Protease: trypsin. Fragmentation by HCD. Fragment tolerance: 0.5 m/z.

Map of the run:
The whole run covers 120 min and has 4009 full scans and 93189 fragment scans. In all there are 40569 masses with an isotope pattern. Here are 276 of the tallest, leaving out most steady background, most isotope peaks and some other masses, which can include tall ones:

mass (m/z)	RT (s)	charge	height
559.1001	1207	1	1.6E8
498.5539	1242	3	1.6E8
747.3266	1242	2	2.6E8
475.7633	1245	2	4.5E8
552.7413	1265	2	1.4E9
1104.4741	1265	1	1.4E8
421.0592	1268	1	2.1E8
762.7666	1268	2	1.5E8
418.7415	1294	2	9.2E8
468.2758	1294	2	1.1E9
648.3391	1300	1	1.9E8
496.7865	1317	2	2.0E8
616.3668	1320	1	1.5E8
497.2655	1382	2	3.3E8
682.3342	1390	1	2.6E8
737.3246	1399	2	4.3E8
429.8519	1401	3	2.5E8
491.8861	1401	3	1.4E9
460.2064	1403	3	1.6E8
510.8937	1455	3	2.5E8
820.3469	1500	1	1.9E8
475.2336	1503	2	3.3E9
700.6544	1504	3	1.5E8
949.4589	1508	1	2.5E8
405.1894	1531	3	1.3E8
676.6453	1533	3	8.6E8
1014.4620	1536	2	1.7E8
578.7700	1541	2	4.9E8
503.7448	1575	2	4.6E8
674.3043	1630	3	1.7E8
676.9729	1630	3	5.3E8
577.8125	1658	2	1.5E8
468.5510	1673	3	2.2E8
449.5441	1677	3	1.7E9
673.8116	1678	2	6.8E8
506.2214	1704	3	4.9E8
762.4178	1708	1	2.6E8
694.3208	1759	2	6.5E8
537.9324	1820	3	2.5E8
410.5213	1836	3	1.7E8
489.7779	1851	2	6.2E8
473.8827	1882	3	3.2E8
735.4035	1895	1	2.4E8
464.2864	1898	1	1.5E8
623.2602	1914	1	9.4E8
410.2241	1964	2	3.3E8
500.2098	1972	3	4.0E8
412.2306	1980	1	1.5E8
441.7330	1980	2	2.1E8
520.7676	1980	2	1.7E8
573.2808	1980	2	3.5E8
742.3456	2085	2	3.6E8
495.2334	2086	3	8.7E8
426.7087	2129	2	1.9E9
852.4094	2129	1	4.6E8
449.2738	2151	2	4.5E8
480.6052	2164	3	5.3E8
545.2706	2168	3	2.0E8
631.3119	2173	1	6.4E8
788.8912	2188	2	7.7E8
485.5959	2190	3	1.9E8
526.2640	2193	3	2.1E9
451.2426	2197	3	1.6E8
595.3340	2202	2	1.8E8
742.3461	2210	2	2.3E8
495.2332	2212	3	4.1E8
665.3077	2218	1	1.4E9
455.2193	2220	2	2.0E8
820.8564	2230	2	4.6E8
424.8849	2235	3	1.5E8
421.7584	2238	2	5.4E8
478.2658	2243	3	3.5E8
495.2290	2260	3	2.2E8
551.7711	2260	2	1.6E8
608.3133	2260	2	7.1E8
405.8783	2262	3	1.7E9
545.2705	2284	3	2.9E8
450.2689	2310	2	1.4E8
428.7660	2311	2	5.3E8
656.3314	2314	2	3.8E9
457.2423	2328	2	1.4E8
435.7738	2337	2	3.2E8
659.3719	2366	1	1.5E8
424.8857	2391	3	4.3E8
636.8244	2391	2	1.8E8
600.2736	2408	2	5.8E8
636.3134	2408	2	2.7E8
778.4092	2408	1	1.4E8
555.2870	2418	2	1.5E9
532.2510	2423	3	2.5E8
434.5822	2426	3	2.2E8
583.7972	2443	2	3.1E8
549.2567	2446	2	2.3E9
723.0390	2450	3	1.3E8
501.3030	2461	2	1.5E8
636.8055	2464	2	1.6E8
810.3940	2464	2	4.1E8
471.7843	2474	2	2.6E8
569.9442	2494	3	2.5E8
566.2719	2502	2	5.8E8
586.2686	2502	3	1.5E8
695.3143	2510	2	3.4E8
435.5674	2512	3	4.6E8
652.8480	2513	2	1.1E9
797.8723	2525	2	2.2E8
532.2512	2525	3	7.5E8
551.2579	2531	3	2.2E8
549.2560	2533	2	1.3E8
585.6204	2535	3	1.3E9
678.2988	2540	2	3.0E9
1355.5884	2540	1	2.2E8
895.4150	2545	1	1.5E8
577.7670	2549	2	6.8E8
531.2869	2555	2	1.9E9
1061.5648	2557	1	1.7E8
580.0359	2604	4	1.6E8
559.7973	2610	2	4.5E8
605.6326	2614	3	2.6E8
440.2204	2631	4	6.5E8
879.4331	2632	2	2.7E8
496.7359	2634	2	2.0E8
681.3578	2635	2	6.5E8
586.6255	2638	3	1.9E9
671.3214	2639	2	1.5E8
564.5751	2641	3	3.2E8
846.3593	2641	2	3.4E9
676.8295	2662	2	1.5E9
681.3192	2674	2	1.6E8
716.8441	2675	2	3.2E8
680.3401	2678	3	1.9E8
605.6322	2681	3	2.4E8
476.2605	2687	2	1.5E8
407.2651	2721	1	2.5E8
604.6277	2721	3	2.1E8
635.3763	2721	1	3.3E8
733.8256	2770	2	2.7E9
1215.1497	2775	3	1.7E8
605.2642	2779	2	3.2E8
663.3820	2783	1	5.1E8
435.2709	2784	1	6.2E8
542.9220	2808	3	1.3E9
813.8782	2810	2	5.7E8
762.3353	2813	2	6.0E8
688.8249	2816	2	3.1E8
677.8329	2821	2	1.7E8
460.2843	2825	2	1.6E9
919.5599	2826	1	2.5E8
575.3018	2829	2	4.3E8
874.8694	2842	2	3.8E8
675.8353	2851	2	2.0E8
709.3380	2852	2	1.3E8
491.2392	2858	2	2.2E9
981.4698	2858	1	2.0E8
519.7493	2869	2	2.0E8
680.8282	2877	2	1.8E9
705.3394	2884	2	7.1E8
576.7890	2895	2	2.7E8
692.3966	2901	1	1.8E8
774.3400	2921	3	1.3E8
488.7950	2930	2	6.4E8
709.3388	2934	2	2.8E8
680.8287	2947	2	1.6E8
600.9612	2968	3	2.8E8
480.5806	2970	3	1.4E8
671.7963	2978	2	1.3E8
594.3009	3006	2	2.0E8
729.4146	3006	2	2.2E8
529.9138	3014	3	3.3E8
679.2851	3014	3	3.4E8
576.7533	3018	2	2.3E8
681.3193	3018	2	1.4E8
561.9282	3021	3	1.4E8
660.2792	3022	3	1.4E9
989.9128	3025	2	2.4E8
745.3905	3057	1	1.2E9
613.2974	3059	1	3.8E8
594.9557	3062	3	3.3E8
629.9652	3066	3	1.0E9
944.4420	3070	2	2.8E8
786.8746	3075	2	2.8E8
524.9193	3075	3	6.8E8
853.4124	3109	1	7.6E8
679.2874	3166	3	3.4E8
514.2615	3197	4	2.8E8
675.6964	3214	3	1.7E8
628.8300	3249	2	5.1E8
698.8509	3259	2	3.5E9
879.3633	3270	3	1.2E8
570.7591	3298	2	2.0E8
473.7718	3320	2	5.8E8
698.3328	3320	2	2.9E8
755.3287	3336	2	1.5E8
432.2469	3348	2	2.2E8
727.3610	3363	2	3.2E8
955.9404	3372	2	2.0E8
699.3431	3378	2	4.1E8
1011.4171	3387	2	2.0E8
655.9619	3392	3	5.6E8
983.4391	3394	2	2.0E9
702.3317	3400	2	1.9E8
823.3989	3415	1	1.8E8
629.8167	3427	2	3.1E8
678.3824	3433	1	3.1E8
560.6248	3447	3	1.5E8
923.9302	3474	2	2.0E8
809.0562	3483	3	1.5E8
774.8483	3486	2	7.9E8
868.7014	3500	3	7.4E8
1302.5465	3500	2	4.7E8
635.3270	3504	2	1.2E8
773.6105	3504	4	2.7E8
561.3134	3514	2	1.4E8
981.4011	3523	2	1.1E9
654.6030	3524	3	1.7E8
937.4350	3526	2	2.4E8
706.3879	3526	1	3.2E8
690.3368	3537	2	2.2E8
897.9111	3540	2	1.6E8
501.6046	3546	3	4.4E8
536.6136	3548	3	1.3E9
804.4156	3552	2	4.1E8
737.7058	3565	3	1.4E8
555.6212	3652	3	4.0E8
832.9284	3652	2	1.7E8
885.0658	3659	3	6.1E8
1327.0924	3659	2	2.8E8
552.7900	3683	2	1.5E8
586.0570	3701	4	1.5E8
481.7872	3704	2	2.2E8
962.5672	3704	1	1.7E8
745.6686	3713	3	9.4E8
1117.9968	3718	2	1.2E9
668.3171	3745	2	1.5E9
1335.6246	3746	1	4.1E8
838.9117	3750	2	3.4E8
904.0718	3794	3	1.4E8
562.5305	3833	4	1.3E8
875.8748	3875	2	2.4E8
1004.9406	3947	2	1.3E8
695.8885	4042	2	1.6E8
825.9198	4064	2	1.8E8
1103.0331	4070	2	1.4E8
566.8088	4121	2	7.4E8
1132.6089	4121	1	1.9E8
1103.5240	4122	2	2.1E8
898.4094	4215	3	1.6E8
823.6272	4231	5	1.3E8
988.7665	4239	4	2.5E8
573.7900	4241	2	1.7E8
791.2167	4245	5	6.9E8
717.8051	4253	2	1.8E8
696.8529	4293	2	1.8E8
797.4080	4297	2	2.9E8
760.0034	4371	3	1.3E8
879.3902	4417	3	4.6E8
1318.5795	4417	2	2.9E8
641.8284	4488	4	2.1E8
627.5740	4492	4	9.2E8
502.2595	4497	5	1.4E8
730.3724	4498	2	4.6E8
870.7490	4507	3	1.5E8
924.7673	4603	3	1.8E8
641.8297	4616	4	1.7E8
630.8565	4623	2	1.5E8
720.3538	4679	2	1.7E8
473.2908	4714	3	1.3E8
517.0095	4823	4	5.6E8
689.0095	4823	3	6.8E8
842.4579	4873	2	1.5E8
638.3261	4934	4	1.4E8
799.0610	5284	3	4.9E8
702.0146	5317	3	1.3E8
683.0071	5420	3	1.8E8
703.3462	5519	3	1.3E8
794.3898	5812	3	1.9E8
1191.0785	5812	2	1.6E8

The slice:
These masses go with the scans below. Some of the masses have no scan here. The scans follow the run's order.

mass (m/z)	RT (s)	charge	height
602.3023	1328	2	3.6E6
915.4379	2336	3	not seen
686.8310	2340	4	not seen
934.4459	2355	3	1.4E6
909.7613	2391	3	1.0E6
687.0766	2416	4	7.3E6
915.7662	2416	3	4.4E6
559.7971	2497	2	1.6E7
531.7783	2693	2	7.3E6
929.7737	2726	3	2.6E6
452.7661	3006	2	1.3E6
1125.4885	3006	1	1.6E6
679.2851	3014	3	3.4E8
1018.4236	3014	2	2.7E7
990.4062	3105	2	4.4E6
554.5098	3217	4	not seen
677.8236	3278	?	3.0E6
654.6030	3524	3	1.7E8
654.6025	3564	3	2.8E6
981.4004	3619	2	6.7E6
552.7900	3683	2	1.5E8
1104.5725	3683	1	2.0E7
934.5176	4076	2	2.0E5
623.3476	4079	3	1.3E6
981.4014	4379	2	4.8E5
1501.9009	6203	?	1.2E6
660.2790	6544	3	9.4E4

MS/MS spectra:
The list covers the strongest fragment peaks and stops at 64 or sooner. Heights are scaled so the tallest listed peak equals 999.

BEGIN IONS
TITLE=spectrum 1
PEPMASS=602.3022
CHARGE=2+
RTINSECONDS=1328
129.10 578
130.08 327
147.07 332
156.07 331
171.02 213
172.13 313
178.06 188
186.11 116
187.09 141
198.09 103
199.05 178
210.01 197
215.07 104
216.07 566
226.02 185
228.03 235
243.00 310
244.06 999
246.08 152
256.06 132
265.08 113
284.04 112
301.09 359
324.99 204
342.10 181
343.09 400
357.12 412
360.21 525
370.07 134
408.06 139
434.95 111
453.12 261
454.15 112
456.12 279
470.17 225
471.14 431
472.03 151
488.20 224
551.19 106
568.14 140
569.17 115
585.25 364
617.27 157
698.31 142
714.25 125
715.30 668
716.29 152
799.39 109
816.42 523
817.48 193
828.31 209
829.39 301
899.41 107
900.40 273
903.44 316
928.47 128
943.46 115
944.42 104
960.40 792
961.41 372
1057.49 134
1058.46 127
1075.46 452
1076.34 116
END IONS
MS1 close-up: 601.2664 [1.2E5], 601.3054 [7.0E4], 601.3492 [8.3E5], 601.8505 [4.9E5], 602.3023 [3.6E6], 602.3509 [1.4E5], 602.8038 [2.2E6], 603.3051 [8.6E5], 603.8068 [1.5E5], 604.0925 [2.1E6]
Fragment assignments: 147.07 -> y1 +K, 246.08 -> y2 +V, 360.21 -> y3 +N, 488.20 -> y4 +Q, 715.30 -> y6 +IN, 816.42 -> y7 +T, 903.44 -> y8 +S, 960.40 -> y9 +G, 1075.46 -> y10 +D, 244.06 -> b2 +[+57.0215]-AD, 301.09 -> b3 +G, 1057.49 -> b10, 342.10 -> y3-H2O, 470.17 -> y4-H2O, 799.39 -> y7-NH3, 943.46 -> y9-NH3, 226.02 -> b2-H2O, 370.07 -> b4-H2O, 471.14 -> b5-H2O, 216.07 -> a2, 129.10 -> b1 or y1-H2O, 698.31 -> b7-H2O or y6-NH3, 472.03 -> b5-H2O isotope, 817.48 -> y7 isotope, 961.41 -> y9 isotope, 1076.34 -> y10 isotope
Best match: [+57.0215]-ADGSTINQNVK
Match confidence: 60%
Alternatives: AD[+57.0215]GSTINQNVK (25%)
The doubt is over which residue is modified.

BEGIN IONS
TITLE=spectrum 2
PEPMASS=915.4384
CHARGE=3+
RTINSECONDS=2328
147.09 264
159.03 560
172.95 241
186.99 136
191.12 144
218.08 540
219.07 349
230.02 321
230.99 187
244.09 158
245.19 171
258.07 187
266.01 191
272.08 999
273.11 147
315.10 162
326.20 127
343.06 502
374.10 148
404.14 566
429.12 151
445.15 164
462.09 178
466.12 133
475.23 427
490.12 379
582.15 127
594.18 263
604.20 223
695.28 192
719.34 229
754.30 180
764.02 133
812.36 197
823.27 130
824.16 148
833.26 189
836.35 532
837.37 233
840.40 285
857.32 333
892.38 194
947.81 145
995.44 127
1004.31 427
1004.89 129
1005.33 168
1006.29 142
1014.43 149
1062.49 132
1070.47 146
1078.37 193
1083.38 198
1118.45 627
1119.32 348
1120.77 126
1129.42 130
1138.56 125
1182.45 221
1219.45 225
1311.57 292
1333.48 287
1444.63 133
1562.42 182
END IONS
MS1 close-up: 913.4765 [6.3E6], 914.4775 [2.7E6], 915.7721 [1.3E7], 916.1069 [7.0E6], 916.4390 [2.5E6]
Fragment assignments: 147.09 -> y1 +K, 218.08 -> y2 +A, 404.14 -> y3 +W, 475.23 -> y4 +A, 604.20 -> y5 +E, 719.34 -> y6 +D, 833.26 -> y7 +N, 1004.31 -> y9 +GN, 1118.45 -> y10 +N, 1219.45 -> y11 +T, 1333.48 -> y12 +N, 1014.43 -> y18++, 1078.37 -> y19++ +K, 172.95 -> b2 +GD, 272.08 -> b3 +V, 343.06 -> b4 +A, 490.12 -> b5 +F, 1083.38 -> b10, 1182.45 -> b11 +V, 836.35 -> b8-H2O, 754.30 -> b14-H2O++, 244.09 -> a3, 315.10 -> a4, 159.03 -> imm(W), 1119.32 -> y10 isotope
Best match: GDVAFVKHQTVTQNTNGNNDEAWAK
Match confidence: 99%

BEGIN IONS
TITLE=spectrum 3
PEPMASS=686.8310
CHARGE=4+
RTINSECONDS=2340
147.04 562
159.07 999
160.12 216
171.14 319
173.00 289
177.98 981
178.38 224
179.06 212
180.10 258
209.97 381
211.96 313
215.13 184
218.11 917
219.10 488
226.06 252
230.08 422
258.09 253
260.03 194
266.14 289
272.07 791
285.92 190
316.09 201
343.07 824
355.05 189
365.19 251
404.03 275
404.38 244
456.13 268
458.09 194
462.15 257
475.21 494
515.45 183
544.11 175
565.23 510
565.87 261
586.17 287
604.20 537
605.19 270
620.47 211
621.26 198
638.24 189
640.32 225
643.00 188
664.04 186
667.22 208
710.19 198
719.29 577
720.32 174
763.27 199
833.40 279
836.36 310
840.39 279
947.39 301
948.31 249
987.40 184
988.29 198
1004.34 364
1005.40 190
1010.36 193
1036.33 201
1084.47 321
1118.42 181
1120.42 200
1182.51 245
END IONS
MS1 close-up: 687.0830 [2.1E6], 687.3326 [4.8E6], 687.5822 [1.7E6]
The same neutral mass as scan 2, at another charge and at about the same time. Recurring here: scan 2's y2, y3, y4, y5, y6, y7, y9 and y10.
Fragment assignments: 147.04 -> y1 +K, 218.11 -> y2 +A, 404.03 -> y3 +W, 475.21 -> y4 +A, 604.20 -> y5 +E, 719.29 -> y6 +D, 833.40 -> y7 +N, 947.39 -> y8 +N, 1004.34 -> y9 +G, 1118.42 -> y10 +N, 667.22 -> y12++ +NT, 173.00 -> b2 +GD, 272.07 -> b3 +V, 343.07 -> b4 +A, 1182.51 -> b11, 763.27 -> b14++ +TQN, 638.24 -> b18+++, 987.40 -> y9-NH3, 836.36 -> b8-H2O, 462.15 -> a5, 159.07 -> imm(W), 605.19 -> y5 isotope, 720.32 -> y6 isotope, 1005.40 -> y9 isotope
Best match: GDVAFVKHQTVTQNTNGNNDEAWAK
Match confidence: 99%

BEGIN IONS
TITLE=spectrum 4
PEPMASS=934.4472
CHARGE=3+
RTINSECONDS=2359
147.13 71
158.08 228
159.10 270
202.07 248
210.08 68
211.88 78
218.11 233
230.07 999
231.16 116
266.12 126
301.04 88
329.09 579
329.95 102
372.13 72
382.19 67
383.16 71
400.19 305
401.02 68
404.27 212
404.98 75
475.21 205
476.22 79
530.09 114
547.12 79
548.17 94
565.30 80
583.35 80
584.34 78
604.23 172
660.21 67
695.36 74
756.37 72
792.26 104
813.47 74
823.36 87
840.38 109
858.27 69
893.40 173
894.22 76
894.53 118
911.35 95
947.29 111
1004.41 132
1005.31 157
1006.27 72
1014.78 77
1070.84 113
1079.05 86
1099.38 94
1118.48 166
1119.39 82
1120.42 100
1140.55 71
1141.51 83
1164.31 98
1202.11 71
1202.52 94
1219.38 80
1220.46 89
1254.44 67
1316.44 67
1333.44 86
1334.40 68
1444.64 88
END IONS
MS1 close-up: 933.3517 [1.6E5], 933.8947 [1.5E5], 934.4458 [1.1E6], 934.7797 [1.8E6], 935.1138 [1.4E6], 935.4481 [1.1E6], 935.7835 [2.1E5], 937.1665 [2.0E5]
Compared with scan 3, the neutral mass is about 57.02 Da heavier. Shared peaks include that scan's y1, y2, y3, y4, y5, y8, y9 and y10. Moved by the same mass, divided by the ion's charge: scan 3's b2 to 230.07, b3 to 329.09, b4 to 400.19, b14++ to 792.26.
Fragment assignments: 147.13 -> y1 +K, 218.11 -> y2 +A, 404.27 -> y3 +W, 475.21 -> y4 +A, 604.23 -> y5 +E, 947.29 -> y8 +NND, 1004.41 -> y9 +G, 1118.48 -> y10 +N, 1219.38 -> y11 +T, 1333.44 -> y12 +N, 1014.78 -> y18++, 858.27 -> y23+++, 230.07 -> b2 +[+57.0215]-GD, 329.09 -> b3 +V, 400.19 -> b4 +A, 547.12 -> b5 +F, 911.35 -> b8 +VKH, 1140.55 -> b10 +QT, 792.26 -> b14++, 1099.38 -> b20++, 1164.31 -> b21++ +E, 1202.52 -> y11-NH3, 1316.44 -> y12-NH3, 382.19 -> b4-H2O, 383.16 -> b4-NH3, 756.37 -> b7-H2O, 893.40 -> b8-H2O, 202.07 -> a2, 301.04 -> a3, 372.13 -> a4, 159.10 -> imm(W), 401.02 -> b4 isotope, 476.22 -> y4 isotope, 894.22 -> b8-H2O isotope, 1119.39 -> y10 isotope, 1334.40 -> y12 isotope
Best match: [+57.0215]-GDVAFVKHQTVTQNTNGNNDEAWAK
Match confidence: 65%
Alternatives: GD[+57.0215]VAFVKHQTVTQNTNGNNDEAWAK (10%); none of these (25%)
The doubt is over which residue is modified.

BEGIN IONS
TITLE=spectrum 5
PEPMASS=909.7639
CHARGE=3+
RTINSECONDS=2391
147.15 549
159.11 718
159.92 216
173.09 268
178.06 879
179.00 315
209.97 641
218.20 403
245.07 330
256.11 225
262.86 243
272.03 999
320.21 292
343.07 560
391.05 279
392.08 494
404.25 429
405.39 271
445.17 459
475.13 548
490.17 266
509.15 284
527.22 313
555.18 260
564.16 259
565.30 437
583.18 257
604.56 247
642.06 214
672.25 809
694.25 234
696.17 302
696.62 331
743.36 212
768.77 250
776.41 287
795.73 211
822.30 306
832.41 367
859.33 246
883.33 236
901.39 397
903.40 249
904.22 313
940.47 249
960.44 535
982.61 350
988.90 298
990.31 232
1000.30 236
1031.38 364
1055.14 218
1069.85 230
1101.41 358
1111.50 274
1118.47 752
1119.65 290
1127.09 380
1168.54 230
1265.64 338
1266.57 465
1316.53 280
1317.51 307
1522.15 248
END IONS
Fragment assignments: 147.15 -> y1 +K, 218.20 -> y2 +A, 404.25 -> y3 +W, 475.13 -> y4 +A, 604.56 -> y5 +E, 1118.47 -> y10, 1316.53 -> y12 +N[-17.0265]T, 1069.85 -> y19++, 795.73 -> y21+++ +FV, 173.09 -> b2 +GD, 272.03 -> b3 +V, 343.07 -> b4 +A, 490.17 -> b5 +F, 982.61 -> b9, 1127.09 -> b21++, 159.11 -> imm(W)
Best match: GDVAFVKHQTVTQN[-17.0265]TNGNNDEAWAK
Match confidence: 30%
Alternatives: GDVAFVKHQTVTQNTN[-17.0265]GNNDEAWAK (10%); GDVAFVKHQTVTQNTNGN[-17.0265]NDEAWAK (10%); GDVAFVKHQTVTQNTNGNN[-17.0265]DEAWAK (10%); none of these (40%)
The doubt is over which residue is modified.

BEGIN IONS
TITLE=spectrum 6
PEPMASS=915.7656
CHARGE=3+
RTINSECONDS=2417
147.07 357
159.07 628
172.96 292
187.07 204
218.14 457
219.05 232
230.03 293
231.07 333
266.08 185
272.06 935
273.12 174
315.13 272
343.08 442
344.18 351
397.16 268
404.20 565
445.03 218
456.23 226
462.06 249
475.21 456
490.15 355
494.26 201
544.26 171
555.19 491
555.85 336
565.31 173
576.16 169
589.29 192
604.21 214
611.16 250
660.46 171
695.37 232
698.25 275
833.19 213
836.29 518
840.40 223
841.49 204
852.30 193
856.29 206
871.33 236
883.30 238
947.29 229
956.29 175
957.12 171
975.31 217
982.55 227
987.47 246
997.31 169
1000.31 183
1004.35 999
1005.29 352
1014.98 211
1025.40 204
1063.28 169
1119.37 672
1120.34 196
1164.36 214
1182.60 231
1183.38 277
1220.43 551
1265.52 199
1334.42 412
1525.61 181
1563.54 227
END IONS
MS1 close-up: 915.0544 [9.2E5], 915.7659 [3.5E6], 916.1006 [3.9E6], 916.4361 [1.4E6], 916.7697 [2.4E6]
Relative to scan 3, this peptide measures about 0.98 Da heavier. Shared peaks include scan 3's y1, y2, y3, y4, y5, y7, y8 and y9.
Fragment assignments: 147.07 -> y1 +K, 218.14 -> y2 +A, 404.20 -> y3 +W, 475.21 -> y4 +A, 604.21 -> y5 +E, 833.19 -> y7 +ND, 947.29 -> y8 +N, 1004.35 -> y9 +G, 1119.37 -> y10 +N[+0.9840], 1220.43 -> y11 +T, 1334.42 -> y12 +N, 1563.54 -> y14 +TQ, 1014.98 -> y18++, 172.96 -> b2 +GD, 272.06 -> b3 +V, 343.08 -> b4 +A, 490.15 -> b5 +F, 589.29 -> b6 +V, 982.55 -> b9 +KHQ, 1182.60 -> b11 +TV, 1525.61 -> b14 +TQN, 871.33 -> b16++ +TN[+0.9840], 836.29 -> b8-H2O, 315.13 -> a4, 159.07 -> imm(W), 1005.29 -> y9 isotope, 1120.34 -> y10 isotope
Best match: GDVAFVKHQTVTQNTN[+0.9840]GNNDEAWAK
Match confidence: 95%

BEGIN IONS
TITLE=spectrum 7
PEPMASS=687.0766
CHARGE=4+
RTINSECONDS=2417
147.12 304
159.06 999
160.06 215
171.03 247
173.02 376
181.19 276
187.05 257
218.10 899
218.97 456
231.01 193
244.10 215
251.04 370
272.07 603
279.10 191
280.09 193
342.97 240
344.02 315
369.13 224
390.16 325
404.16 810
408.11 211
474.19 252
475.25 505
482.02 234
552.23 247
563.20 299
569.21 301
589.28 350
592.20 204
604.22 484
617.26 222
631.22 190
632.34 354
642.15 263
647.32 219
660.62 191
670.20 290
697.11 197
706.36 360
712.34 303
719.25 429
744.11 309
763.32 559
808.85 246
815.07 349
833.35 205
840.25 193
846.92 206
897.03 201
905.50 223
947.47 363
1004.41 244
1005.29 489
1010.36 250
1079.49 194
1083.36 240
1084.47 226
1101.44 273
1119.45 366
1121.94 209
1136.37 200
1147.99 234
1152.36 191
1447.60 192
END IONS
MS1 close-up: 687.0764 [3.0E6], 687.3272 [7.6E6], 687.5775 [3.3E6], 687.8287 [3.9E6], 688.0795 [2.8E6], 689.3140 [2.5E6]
The same neutral mass as scan 6, in a different charge state and at about the same time. Shared peaks include that scan's y2, y3, y4, y5, y7, y8, y9 and y10.
Fragment assignments: 147.12 -> y1 +K, 218.10 -> y2 +A, 404.16 -> y3 +W, 475.25 -> y4 +A, 604.22 -> y5 +E, 719.25 -> y6 +D, 833.35 -> y7 +N, 947.47 -> y8 +N, 474.19 -> y8++, 1004.41 -> y9 +G, 1119.45 -> y10 +N[+0.9840], 1079.49 -> y19++, 897.03 -> y24+++, 173.02 -> b2 +GD, 272.07 -> b3 +V, 589.28 -> b6 +AFV, 642.15 -> b12++, 706.36 -> b13++ +Q, 763.32 -> b14++ +N, 1136.37 -> b21++, 1101.44 -> y10-H2O, 244.10 -> a3, 159.06 -> imm(W)
Best match: GDVAFVKHQTVTQNTN[+0.9840]GNNDEAWAK
Match confidence: 90%

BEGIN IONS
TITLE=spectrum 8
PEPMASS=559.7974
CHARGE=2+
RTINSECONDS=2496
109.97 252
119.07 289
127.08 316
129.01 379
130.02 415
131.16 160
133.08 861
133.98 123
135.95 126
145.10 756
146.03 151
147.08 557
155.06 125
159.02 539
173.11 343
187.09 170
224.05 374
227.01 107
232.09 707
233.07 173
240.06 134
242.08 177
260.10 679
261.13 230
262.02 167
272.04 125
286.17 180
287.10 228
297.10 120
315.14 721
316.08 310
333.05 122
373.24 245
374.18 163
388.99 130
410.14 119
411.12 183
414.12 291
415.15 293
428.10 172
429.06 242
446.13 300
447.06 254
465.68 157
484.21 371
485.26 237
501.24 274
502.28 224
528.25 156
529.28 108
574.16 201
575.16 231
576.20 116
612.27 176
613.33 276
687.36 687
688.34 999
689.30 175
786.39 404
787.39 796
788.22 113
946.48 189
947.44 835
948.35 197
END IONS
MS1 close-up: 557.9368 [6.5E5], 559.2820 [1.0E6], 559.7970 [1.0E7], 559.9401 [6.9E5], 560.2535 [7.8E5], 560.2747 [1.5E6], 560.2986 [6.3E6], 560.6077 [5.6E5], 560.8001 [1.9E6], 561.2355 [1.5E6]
Fragment assignments: 147.08 -> y1 +K, 260.10 -> y2 +L, 373.24 -> y3 +I, 501.24 -> y4 +Q, 687.36 -> y5 +E[+57.0215], 786.39 -> y6 +V, 946.48 -> y7 +C[+57.0215], 173.11 -> b2 +AT, 333.05 -> b3 +C[+57.0215], 129.01 -> y1-H2O, 155.06 -> b2-H2O, 315.14 -> b3-H2O, 414.12 -> b4-H2O, 145.10 -> a2
Best match: ATC[+57.0215]VE[+57.0215]QILK
Match confidence: 75%
Alternatives: none of these (25%)

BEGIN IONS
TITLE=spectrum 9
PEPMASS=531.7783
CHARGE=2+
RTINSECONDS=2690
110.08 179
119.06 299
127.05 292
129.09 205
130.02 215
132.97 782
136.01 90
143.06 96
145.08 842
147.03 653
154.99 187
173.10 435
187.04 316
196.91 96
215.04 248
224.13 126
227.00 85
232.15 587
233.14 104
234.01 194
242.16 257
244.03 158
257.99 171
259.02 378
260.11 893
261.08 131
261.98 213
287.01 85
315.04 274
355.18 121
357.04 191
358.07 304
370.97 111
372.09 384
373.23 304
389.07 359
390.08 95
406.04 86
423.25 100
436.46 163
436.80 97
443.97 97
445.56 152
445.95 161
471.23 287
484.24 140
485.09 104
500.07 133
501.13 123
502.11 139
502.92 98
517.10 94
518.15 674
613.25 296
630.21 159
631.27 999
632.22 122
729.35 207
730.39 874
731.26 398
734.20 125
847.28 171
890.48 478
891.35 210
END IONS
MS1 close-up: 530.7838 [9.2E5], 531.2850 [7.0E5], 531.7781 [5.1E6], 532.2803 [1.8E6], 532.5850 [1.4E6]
Fragment assignments: 147.03 -> y1 +K, 260.11 -> y2 +L, 631.27 -> y5 +EQ[+0.9840]I, 730.39 -> y6 +V, 890.48 -> y7 +C[+57.0215], 173.10 -> b2 +AT, 129.09 -> y1-H2O, 130.02 -> y1-NH3, 242.16 -> y2-H2O, 355.18 -> y3-H2O, 154.99 -> b2-H2O, 315.04 -> b3-H2O, 145.08 -> a2, 632.22 -> y5 isotope, 731.26 -> y6 isotope, 891.35 -> y7 isotope
Best match: ATC[+57.0215]VEQ[+0.9840]ILK
Match confidence: 98%

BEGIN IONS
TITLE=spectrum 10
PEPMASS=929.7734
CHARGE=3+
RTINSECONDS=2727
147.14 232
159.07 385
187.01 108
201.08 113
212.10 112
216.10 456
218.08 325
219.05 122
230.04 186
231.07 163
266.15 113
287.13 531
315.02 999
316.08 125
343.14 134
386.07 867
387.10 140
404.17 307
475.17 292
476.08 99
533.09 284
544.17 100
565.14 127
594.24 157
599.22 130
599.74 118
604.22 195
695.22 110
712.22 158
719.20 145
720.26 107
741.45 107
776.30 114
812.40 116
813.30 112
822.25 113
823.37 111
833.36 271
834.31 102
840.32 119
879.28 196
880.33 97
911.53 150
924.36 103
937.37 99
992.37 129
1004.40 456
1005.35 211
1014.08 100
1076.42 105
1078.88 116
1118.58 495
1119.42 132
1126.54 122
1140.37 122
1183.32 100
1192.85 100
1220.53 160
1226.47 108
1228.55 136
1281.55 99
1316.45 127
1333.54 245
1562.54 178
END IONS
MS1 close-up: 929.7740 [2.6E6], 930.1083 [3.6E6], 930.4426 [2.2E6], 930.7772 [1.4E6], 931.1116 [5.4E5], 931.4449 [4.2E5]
Compared with scan 3, this peptide measures about 43.00 Da heavier. Shared peaks include scan 3's y2, y3, y4, y5, y6, y7, y9 and y10. Shifted by that mass: scan 3's b2 to 216.10, b3 to 315.02, b4 to 386.07.
Fragment assignments: 147.14 -> y1 +K, 218.08 -> y2 +A, 404.17 -> y3 +W, 475.17 -> y4 +A, 604.22 -> y5 +E, 719.20 -> y6 +D, 833.36 -> y7 +N, 1004.40 -> y9 +GN, 1118.58 -> y10 +N, 1333.54 -> y12 +NT, 1562.54 -> y14 +TQ, 1078.88 -> y19++, 216.10 -> b2 +[+43.0058]-GD, 315.02 -> b3 +V, 386.07 -> b4 +A, 533.09 -> b5 +F, 1126.54 -> b10, 201.08 -> y2-NH3, 1316.45 -> y12-NH3, 879.28 -> b8-H2O, 287.13 -> a3, 776.30 -> b14-NH3++ or b14-H2O++, 159.07 -> imm(W), 476.08 -> y4 isotope, 834.31 -> y7 isotope, 1005.35 -> y9 isotope, 1119.42 -> y10 isotope
Best match: [+43.0058]-GDVAFVKHQTVTQNTNGNNDEAWAK
Match confidence: 85%
Alternatives: none of these (15%)

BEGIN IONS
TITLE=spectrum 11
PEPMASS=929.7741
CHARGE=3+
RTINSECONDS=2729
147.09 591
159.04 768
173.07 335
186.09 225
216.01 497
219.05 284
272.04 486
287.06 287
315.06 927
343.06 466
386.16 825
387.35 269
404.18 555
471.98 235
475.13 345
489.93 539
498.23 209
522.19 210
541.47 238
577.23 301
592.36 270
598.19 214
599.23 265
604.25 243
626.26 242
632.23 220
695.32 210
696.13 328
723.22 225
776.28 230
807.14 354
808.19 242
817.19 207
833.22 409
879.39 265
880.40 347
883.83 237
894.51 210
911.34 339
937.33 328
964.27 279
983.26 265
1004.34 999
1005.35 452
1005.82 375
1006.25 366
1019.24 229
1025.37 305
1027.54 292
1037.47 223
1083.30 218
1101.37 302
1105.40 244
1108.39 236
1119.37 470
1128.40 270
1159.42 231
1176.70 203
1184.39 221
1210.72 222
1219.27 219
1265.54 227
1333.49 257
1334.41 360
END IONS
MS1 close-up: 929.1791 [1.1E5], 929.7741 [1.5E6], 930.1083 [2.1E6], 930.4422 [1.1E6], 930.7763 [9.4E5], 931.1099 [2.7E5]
The same precursor as scan 10 and at about the same time. The peaks in common include that scan's b3, y1, y3, y4, y5, y7, y9 and y12.
Fragment assignments: 147.09 -> y1 +K, 404.18 -> y3 +WA, 475.13 -> y4 +A, 604.25 -> y5 +E, 833.22 -> y7 +ND, 1004.34 -> y9 +GN, 1333.49 -> y12 +NTN, 1128.40 -> y20++, 216.01 -> b2 +[+43.0058]-GD, 315.06 -> b3 +V, 632.23 -> b6 +AFV, 1025.37 -> b9 +KHQ, 1101.37 -> y10-NH3, 879.39 -> b8-H2O, 880.40 -> b8-NH3, 287.06 -> a3, 386.16 -> b4 or y3-H2O, 776.28 -> b14-NH3++ or b14-H2O++, 883.83 -> b16-NH3++ or b16-H2O++, 159.04 -> imm(W), 1005.35 -> y9 isotope
Best match: [+43.0058]-GDVAFVKHQTVTQNTNGNNDEAWAK
Match confidence: 75%
Alternatives: none of these (25%)

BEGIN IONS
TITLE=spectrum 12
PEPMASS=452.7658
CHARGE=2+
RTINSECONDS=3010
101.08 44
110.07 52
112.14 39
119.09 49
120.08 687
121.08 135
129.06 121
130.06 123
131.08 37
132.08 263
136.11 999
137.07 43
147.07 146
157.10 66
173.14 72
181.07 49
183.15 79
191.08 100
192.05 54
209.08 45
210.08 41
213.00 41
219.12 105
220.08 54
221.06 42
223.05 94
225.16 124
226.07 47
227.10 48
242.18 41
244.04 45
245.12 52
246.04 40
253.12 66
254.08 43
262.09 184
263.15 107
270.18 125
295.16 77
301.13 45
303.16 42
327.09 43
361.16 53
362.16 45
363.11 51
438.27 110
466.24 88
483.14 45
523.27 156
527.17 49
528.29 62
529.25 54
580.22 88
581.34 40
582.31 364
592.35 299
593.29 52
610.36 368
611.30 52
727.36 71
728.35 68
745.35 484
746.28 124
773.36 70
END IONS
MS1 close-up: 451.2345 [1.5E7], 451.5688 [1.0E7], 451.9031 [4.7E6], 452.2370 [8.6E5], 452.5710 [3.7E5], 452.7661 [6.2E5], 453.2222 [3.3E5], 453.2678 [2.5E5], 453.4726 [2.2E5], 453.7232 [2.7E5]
Fragment assignments: 132.08 -> y1 +I, 295.16 -> y2 +Y, 270.18 -> b2 +RL, 466.24 -> b4 +PV, 523.27 -> b5 +G, 610.36 -> b6 +S, 773.36 -> b7 +Y, 253.12 -> b2-NH3, 592.35 -> b6-H2O, 129.06 -> a1, 242.18 -> a2, 438.27 -> a4, 582.31 -> a6, 136.11 -> imm(Y), 611.30 -> b6 isotope
Best match: RLPVGSYI
Match confidence: 99%

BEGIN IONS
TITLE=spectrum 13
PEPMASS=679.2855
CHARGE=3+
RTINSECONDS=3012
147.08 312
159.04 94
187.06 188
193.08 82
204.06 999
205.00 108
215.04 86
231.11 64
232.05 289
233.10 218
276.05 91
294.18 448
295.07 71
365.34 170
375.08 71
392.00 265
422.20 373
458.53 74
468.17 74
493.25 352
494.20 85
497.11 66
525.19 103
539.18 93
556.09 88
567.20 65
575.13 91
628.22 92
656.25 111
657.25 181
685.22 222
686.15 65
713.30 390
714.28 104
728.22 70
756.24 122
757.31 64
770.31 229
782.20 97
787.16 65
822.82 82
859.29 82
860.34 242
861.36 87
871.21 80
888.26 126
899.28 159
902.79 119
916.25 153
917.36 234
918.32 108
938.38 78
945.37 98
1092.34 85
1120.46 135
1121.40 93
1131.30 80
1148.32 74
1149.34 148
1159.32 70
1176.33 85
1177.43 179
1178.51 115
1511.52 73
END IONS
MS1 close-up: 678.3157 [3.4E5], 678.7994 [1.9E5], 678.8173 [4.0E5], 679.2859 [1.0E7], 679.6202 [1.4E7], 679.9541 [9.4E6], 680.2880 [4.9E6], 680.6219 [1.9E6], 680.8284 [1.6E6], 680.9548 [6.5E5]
Fragment assignments: 147.08 -> y1 +K, 294.18 -> y2 +F, 422.20 -> y4 +GA, 493.25 -> y5 +A, 656.25 -> y6 +Y, 713.30 -> y7 +G, 860.34 -> y8 +F, 1120.46 -> y10 +PY, 822.82 -> y14++, 902.79 -> y15++ +C[+57.0215], 938.38 -> y16++ +A, 232.05 -> b2 +C[+57.0215]A, 392.00 -> b3 +C[+57.0215], 787.16 -> b6 +SNH[+57.0215], 916.25 -> b7 +E, 458.53 -> b7++, 1176.33 -> b9 +PY, 945.37 -> b16++, 276.05 -> y2-H2O, 375.08 -> b3-NH3, 575.13 -> b5-H2O, 899.28 -> b7-NH3, 1159.32 -> b9-NH3, 204.06 -> a2, 888.26 -> a7, 770.31 -> y13-H2O++ or b6-NH3, 494.20 -> y5 isotope, 714.28 -> y7 isotope, 861.36 -> y8 isotope, 1121.40 -> y10 isotope
Best match: C[+57.0215]AC[+57.0215]SNH[+57.0215]EPYFGYAGAFK
Match confidence: 70%
Alternatives: none of these (30%)

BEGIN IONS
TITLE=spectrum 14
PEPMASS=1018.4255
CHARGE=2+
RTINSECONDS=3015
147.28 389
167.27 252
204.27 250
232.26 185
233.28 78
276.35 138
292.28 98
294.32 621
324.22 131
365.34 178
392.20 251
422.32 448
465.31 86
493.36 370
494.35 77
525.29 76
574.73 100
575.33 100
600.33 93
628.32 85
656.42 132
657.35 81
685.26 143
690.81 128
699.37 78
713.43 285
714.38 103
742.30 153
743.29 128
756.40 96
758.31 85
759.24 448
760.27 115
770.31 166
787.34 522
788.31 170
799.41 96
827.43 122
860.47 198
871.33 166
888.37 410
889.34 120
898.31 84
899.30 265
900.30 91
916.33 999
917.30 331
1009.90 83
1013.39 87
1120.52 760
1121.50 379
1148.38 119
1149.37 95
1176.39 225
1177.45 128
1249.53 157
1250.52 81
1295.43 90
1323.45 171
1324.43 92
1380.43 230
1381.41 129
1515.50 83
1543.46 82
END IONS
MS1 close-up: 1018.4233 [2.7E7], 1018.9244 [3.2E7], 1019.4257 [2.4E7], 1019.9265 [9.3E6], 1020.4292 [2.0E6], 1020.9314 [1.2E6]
Fragment assignments: 147.28 -> y1 +K, 294.32 -> y2 +F, 365.34 -> y3 +A, 422.32 -> y4 +G, 493.36 -> y5 +A, 656.42 -> y6 +Y, 713.43 -> y7 +G, 860.47 -> y8 +F, 1120.52 -> y10 +PY, 1249.53 -> y11 +E, 232.26 -> b2 +C[+57.0215]A, 392.20 -> b3 +C[+57.0215], 787.34 -> b6 +SNH[+57.0215], 916.33 -> b7 +E, 1013.39 -> b8 +P, 1176.39 -> b9 +Y, 1323.45 -> b10 +F, 690.81 -> b11++ +G, 575.33 -> b5-H2O, 770.31 -> b6-NH3, 898.31 -> b7-H2O, 899.30 -> b7-NH3, 204.27 -> a2, 888.37 -> a7, 494.35 -> y5 isotope, 714.38 -> y7 isotope, 788.31 -> b6 isotope, 900.30 -> b7-NH3 isotope, 917.30 -> b7 isotope, 1121.50 -> y10 isotope, 1177.45 -> b9 isotope, 1250.52 -> y11 isotope, 1324.43 -> b10 isotope
Best match: C[+57.0215]AC[+57.0215]SNH[+57.0215]EPYFGYAGAFK
Match confidence: 75%
Alternatives: none of these (25%)

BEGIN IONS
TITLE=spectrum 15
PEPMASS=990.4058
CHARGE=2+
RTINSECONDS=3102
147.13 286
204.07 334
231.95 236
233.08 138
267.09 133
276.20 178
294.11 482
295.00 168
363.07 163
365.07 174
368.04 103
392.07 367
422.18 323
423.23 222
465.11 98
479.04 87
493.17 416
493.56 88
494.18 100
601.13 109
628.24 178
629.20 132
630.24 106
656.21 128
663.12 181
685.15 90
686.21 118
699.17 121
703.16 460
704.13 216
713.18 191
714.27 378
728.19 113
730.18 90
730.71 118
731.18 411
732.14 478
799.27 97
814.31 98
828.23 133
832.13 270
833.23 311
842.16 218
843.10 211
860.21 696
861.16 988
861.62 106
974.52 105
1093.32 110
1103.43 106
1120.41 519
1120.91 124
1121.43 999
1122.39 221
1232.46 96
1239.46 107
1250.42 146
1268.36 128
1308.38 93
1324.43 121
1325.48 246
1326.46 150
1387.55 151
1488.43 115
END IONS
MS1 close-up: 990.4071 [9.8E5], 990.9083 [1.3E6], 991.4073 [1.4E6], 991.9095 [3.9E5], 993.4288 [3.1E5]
Fragment assignments: 147.13 -> y1 +K, 294.11 -> y2 +F, 365.07 -> y3 +A, 422.18 -> y4 +G, 493.17 -> y5 +A, 656.21 -> y6 +Y, 1120.41 -> y10, 231.95 -> b2 +C[+57.0215]A, 392.07 -> b3 +C[+57.0215], 479.04 -> b4 +S, 731.18 -> b6 +N[+0.9840]H, 1324.43 -> b11, 276.20 -> y2-H2O, 1232.46 -> y11-NH3, 714.27 -> b6-NH3, 842.16 -> b7-H2O, 1250.42 -> b10-NH3, 204.07 -> a2, 703.16 -> a6, 832.13 -> a7, 713.18 -> b6-H2O or y7, 860.21 -> b7 or y8, 1103.43 -> y10-NH3 or b9-NH3
Best match: C[+57.0215]AC[+57.0215]SN[+0.9840]HEPYFGYAGAFK
Match confidence: 50%
Alternatives: none of these (50%)

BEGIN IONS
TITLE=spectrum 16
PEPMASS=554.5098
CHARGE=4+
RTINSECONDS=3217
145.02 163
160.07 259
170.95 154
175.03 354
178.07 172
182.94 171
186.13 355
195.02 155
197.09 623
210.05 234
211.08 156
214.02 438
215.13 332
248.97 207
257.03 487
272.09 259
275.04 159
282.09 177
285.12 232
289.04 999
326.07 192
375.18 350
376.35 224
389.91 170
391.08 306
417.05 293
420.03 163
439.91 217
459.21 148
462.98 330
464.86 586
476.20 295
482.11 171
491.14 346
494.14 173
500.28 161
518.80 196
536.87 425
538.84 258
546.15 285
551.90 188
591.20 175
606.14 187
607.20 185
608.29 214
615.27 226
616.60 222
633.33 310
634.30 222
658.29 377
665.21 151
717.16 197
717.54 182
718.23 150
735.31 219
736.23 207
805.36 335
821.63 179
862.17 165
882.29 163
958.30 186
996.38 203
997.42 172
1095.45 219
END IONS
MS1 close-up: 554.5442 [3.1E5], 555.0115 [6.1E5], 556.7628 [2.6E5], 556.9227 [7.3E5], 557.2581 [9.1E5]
Fragment assignments: 175.03 -> y1 +R, 289.04 -> y2 +N, 145.02 -> y2++, 491.14 -> y4 +SD, 606.14 -> y5 +D, 735.31 -> y6 +E, 882.29 -> y7 +F, 996.38 -> y8 +N, 1095.45 -> y9 +V, 616.60 -> y10++ +H, 375.18 -> b7++, 805.36 -> b14++, 272.09 -> y2-NH3, 717.16 -> y6-H2O, 551.90 -> b10-H2O++, 658.29 -> y17+++ or b12-H2O++
Best match: EIVNVGHSFHVNFEDSDNR
Match confidence: 99%

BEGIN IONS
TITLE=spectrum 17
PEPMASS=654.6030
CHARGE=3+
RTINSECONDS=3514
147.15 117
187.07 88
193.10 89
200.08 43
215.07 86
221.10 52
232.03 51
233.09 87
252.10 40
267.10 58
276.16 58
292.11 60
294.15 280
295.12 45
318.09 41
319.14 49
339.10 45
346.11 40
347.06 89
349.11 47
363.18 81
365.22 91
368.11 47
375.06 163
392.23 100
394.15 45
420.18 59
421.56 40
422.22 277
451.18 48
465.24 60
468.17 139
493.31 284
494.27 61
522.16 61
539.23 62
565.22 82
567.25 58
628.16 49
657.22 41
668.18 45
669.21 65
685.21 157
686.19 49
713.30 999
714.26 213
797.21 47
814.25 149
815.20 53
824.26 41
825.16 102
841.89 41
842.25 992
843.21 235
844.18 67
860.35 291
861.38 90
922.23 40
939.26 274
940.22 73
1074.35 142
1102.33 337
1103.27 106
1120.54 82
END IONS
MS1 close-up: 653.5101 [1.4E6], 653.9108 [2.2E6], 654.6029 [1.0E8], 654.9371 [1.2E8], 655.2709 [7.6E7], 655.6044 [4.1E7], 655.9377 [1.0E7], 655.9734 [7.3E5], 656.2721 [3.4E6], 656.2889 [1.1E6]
Fragment assignments: 147.15 -> y1 +K, 294.15 -> y2 +F, 365.22 -> y3 +A, 422.22 -> y4 +G, 493.31 -> y5 +A, 713.30 -> y7 +GY, 860.35 -> y8 +F, 1120.54 -> y10 +PY, 215.07 -> b2 +C[+39.9949]A, 375.06 -> b3 +C[+57.0215], 842.25 -> b7, 939.26 -> b8 +P, 1102.33 -> b9 +Y, 276.16 -> y2-H2O, 824.26 -> b7-H2O, 825.16 -> b7-NH3, 922.23 -> b8-NH3, 187.07 -> a2, 347.06 -> a3, 814.25 -> a7, 494.27 -> y5 isotope, 714.26 -> y7 isotope, 843.21 -> b7 isotope, 861.38 -> y8 isotope, 940.22 -> b8 isotope, 1103.27 -> b9 isotope
Best match: C[+39.9949]AC[+57.0215]SNHEPYFGYAGAFK
Match confidence: 70%
Alternatives: none of these (30%)

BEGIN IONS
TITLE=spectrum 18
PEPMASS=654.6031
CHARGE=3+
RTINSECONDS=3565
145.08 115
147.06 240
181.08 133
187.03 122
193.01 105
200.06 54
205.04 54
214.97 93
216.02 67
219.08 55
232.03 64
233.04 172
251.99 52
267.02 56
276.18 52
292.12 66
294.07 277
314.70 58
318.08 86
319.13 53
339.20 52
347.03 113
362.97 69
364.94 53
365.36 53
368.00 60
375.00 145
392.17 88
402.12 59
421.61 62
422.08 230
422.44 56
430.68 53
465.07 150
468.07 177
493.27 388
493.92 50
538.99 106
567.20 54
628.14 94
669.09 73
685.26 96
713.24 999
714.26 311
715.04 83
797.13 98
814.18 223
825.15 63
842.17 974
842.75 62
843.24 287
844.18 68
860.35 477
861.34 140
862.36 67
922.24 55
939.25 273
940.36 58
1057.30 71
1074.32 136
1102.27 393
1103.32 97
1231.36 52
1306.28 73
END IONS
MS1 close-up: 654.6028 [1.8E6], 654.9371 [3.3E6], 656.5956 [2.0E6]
Fragment assignments: 147.06 -> y1 +K, 294.07 -> y2 +F, 422.08 -> y4 +GA, 493.27 -> y5 +A, 860.35 -> y8 +FGY, 430.68 -> y8++, 214.97 -> b2 +C[+39.9949]A, 375.00 -> b3 +C[+57.0215], 842.17 -> b7, 939.25 -> b8 +P, 1102.27 -> b9 +Y, 1306.28 -> b11 +FG, 276.18 -> y2-H2O, 825.15 -> b7-NH3, 922.24 -> b8-NH3, 1231.36 -> b10-H2O, 187.03 -> a2, 347.03 -> a3, 814.18 -> a7, 1074.32 -> a9, 713.24 -> y7 or b6, 861.34 -> y8 isotope, 940.36 -> b8 isotope, 1103.32 -> b9 isotope
Best match: C[+39.9949]AC[+57.0215]SNHEPYFGYAGAFK
Match confidence: 70%
Alternatives: none of these (30%)

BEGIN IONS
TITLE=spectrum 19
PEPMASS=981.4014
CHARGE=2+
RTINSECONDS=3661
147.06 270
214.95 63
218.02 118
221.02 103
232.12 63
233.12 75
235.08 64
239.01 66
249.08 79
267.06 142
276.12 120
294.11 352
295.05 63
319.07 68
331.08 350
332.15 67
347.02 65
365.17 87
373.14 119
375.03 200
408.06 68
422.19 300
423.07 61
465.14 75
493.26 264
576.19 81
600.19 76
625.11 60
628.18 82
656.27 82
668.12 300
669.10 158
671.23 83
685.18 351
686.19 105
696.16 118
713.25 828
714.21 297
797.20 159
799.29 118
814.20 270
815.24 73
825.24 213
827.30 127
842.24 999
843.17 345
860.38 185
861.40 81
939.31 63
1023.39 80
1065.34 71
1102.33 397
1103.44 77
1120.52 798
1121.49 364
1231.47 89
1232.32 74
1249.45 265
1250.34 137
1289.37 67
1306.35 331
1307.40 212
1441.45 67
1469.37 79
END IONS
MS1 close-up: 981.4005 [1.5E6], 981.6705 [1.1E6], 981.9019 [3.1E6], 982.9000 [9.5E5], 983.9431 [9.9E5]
Fragment assignments: 147.06 -> y1 +K, 294.11 -> y2 +F, 365.17 -> y3 +A, 422.19 -> y4 +G, 493.26 -> y5 +A, 656.27 -> y6 +Y, 860.38 -> y8 +FG, 1023.39 -> y9 +Y, 1120.52 -> y10 +P, 214.95 -> b2 +C[+39.9949]A, 375.03 -> b3 +C[+57.0215], 576.19 -> b5 +SN, 842.24 -> b7 +HE, 939.31 -> b8 +P, 1102.33 -> b9 +Y, 1306.35 -> b11 +FG, 1469.37 -> b12 +Y, 799.29 -> b14++ +AG, 276.12 -> y2-H2O, 696.16 -> b6-NH3, 825.24 -> b7-NH3, 1289.37 -> b11-NH3, 347.02 -> a3, 685.18 -> a6, 814.20 -> a7, 1441.45 -> a12, 713.25 -> y7 or b6, 1231.47 -> b10-H2O or y11-H2O, 1249.45 -> y11 or b10, 423.07 -> y4 isotope, 843.17 -> b7 isotope, 861.40 -> y8 isotope, 1121.49 -> y10 isotope, 1307.40 -> b11 isotope
Best match: C[+39.9949]AC[+57.0215]SNHEPYFGYAGAFK
Match confidence: 75%
Alternatives: none of these (25%)

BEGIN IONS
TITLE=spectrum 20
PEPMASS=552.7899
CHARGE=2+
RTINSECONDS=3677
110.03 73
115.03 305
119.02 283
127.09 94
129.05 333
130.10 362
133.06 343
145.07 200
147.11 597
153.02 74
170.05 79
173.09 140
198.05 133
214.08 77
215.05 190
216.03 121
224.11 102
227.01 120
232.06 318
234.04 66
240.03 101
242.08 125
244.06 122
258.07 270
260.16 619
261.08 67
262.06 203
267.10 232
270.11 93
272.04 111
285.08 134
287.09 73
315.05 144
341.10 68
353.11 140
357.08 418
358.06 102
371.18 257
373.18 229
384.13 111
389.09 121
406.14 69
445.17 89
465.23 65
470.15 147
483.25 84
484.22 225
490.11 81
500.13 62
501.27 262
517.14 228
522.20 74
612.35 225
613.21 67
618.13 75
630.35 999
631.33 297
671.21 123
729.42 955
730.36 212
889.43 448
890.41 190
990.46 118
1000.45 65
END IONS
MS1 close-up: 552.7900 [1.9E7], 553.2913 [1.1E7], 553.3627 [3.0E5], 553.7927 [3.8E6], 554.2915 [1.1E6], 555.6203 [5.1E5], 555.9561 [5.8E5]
Fragment assignments: 147.11 -> y1 +K, 260.16 -> y2 +L, 373.18 -> y3 +I, 501.27 -> y4 +Q, 630.35 -> y5 +E, 729.42 -> y6 +V, 889.43 -> y7 +C[+57.0215], 445.17 -> y7++, 990.46 -> y8 +T, 115.03 -> b1 +[+43.0058]-A, 216.03 -> b2 +T, 129.05 -> y1-H2O, 130.10 -> y1-NH3, 242.08 -> y2-H2O, 612.35 -> y5-H2O, 198.05 -> b2-H2O, 613.21 -> y5-H2O isotope, 631.33 -> y5 isotope, 730.36 -> y6 isotope, 890.41 -> y7 isotope
Best match: [+43.0058]-ATC[+57.0215]VEQILK
Match confidence: 85%
Alternatives: none of these (15%)

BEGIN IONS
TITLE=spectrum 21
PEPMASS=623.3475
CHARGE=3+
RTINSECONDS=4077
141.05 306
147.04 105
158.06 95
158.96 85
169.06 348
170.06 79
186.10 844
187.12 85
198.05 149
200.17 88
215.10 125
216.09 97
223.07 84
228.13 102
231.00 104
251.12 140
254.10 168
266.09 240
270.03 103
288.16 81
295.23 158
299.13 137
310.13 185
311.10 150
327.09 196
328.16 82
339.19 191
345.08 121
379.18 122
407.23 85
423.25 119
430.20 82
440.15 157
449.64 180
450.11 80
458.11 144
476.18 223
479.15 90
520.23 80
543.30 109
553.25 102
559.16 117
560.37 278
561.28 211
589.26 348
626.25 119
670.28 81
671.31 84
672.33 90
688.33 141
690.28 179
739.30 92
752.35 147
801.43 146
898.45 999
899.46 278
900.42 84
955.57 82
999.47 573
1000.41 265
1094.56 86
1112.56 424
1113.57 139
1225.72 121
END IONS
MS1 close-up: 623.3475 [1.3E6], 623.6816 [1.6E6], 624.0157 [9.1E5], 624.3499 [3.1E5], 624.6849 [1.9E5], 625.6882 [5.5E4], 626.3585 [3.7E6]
Fragment assignments: 147.04 -> y1 +K, 310.13 -> y2 +Y, 423.25 -> y3 +I, 560.37 -> y4 +H, 688.33 -> y5 +Q, 801.43 -> y6 +L, 898.45 -> y7 +P, 999.47 -> y8 +T, 1112.56 -> y9 +L, 1225.72 -> y10 +I, 186.10 -> b2 +AN, 299.13 -> b3 +L, 379.18 -> b8++, 670.28 -> y5-H2O, 671.31 -> y5-NH3, 1094.56 -> y9-H2O, 169.06 -> b2-NH3, 626.25 -> b7-NH3, 158.06 -> a2, 899.46 -> y7 isotope, 1000.41 -> y8 isotope, 1113.57 -> y9 isotope
Best match: ANLGGTEILTPLQHIYK
Match confidence: 99%

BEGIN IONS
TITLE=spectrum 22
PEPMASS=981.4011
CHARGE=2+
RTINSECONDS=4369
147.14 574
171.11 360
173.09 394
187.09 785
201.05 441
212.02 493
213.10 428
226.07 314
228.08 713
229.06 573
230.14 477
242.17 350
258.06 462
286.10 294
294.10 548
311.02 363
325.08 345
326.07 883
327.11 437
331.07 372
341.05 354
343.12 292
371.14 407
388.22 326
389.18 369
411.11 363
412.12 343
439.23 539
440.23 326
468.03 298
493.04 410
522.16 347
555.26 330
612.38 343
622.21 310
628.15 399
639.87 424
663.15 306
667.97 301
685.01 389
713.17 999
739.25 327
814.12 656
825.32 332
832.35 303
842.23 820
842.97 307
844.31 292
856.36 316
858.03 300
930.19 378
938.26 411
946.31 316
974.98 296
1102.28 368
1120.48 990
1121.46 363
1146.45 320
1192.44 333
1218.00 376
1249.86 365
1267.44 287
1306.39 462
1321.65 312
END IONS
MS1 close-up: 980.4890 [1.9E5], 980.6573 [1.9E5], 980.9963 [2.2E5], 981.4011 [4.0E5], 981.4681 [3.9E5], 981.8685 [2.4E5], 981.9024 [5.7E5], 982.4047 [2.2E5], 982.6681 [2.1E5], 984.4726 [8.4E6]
Fragment assignments: 147.14 -> y1 +K, 294.10 -> y2 +F, 1120.48 -> y10, 713.17 -> b6, 842.23 -> b7 +E, 1102.28 -> b9 +PY, 1306.39 -> b11 +FG, 1121.46 -> y10 isotope
Best match: C[+57.0215]AC[+57.0215]SN[-17.0265]HEPYFGYAGAFK
Match confidence: 60%
Alternatives: none of these (40%)

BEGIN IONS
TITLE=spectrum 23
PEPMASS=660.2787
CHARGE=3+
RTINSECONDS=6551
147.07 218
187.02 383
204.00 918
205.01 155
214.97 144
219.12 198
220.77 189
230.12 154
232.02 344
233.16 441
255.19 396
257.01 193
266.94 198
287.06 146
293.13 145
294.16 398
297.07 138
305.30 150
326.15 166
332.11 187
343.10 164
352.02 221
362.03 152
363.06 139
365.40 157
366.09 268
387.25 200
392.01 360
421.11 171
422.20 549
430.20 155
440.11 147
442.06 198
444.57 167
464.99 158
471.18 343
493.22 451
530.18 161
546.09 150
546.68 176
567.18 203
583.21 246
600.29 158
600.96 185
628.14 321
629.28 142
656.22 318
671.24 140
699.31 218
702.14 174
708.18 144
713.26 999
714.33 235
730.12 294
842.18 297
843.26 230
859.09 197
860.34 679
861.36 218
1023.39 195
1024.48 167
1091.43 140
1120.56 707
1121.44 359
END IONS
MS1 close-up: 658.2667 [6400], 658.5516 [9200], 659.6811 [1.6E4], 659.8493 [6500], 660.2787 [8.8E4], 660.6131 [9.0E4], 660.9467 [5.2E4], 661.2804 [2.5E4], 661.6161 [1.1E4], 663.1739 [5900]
Fragment assignments: 147.07 -> y1 +K, 294.16 -> y2 +F, 422.20 -> y4 +GA, 493.22 -> y5 +A, 656.22 -> y6 +Y, 713.26 -> y7 +G, 860.34 -> y8 +F, 1023.39 -> y9 +Y, 1120.56 -> y10 +P, 530.18 -> y14+++, 232.02 -> b2 +C[+57.0215]A, 392.01 -> b3 +C[+57.0215], 730.12 -> b6 +SNH, 859.09 -> b7 +E, 430.20 -> b7++, 842.18 -> b7-NH3, 204.00 -> a2, 714.33 -> y7 isotope, 861.36 -> y8 isotope, 1121.44 -> y10 isotope
Best match: C[+57.0215]AC[+57.0215]SNHEPYFGYAGAFK
Match confidence: 99%

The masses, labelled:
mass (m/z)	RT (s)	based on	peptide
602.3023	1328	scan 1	[+57.0215]-ADGSTINQNVK (site uncertain)
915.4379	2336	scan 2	GDVAFVKHQTVTQNTNGNNDEAWAK
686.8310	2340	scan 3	GDVAFVKHQTVTQNTNGNNDEAWAK
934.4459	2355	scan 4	[+57.0215]-GDVAFVKHQTVTQNTNGNNDEAWAK (uncertain)
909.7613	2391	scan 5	GDVAFVKHQTVTQN[-17.0265]TNGNNDEAWAK (only a guess)
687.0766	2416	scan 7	GDVAFVKHQTVTQNTN[+0.9840]GNNDEAWAK
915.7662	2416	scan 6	GDVAFVKHQTVTQNTN[+0.9840]GNNDEAWAK
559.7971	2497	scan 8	ATC[+57.0215]VE[+57.0215]QILK (uncertain)
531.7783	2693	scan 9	ATC[+57.0215]VEQ[+0.9840]ILK
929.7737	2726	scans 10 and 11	[+43.0058]-GDVAFVKHQTVTQNTNGNNDEAWAK
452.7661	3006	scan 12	RLPVGSYI
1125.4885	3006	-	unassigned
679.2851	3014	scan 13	C[+57.0215]AC[+57.0215]SNH[+57.0215]EPYFGYAGAFK (uncertain)
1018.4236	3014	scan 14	C[+57.0215]AC[+57.0215]SNH[+57.0215]EPYFGYAGAFK (uncertain)
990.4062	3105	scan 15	C[+57.0215]AC[+57.0215]SN[+0.9840]HEPYFGYAGAFK (uncertain)
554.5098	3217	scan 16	EIVNVGHSFHVNFEDSDNR
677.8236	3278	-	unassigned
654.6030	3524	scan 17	C[+39.9949]AC[+57.0215]SNHEPYFGYAGAFK (uncertain)
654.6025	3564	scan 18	C[+39.9949]AC[+57.0215]SNHEPYFGYAGAFK (uncertain)
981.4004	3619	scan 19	C[+39.9949]AC[+57.0215]SNHEPYFGYAGAFK (uncertain)
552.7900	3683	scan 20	[+43.0058]-ATC[+57.0215]VEQILK
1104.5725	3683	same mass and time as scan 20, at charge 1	[+43.0058]-ATC[+57.0215]VEQILK
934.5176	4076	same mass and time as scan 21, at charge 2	ANLGGTEILTPLQHIYK
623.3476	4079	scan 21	ANLGGTEILTPLQHIYK
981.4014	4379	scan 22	C[+57.0215]AC[+57.0215]SN[-17.0265]HEPYFGYAGAFK (uncertain)
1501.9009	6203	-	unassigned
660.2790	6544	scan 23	C[+57.0215]AC[+57.0215]SNHEPYFGYAGAFK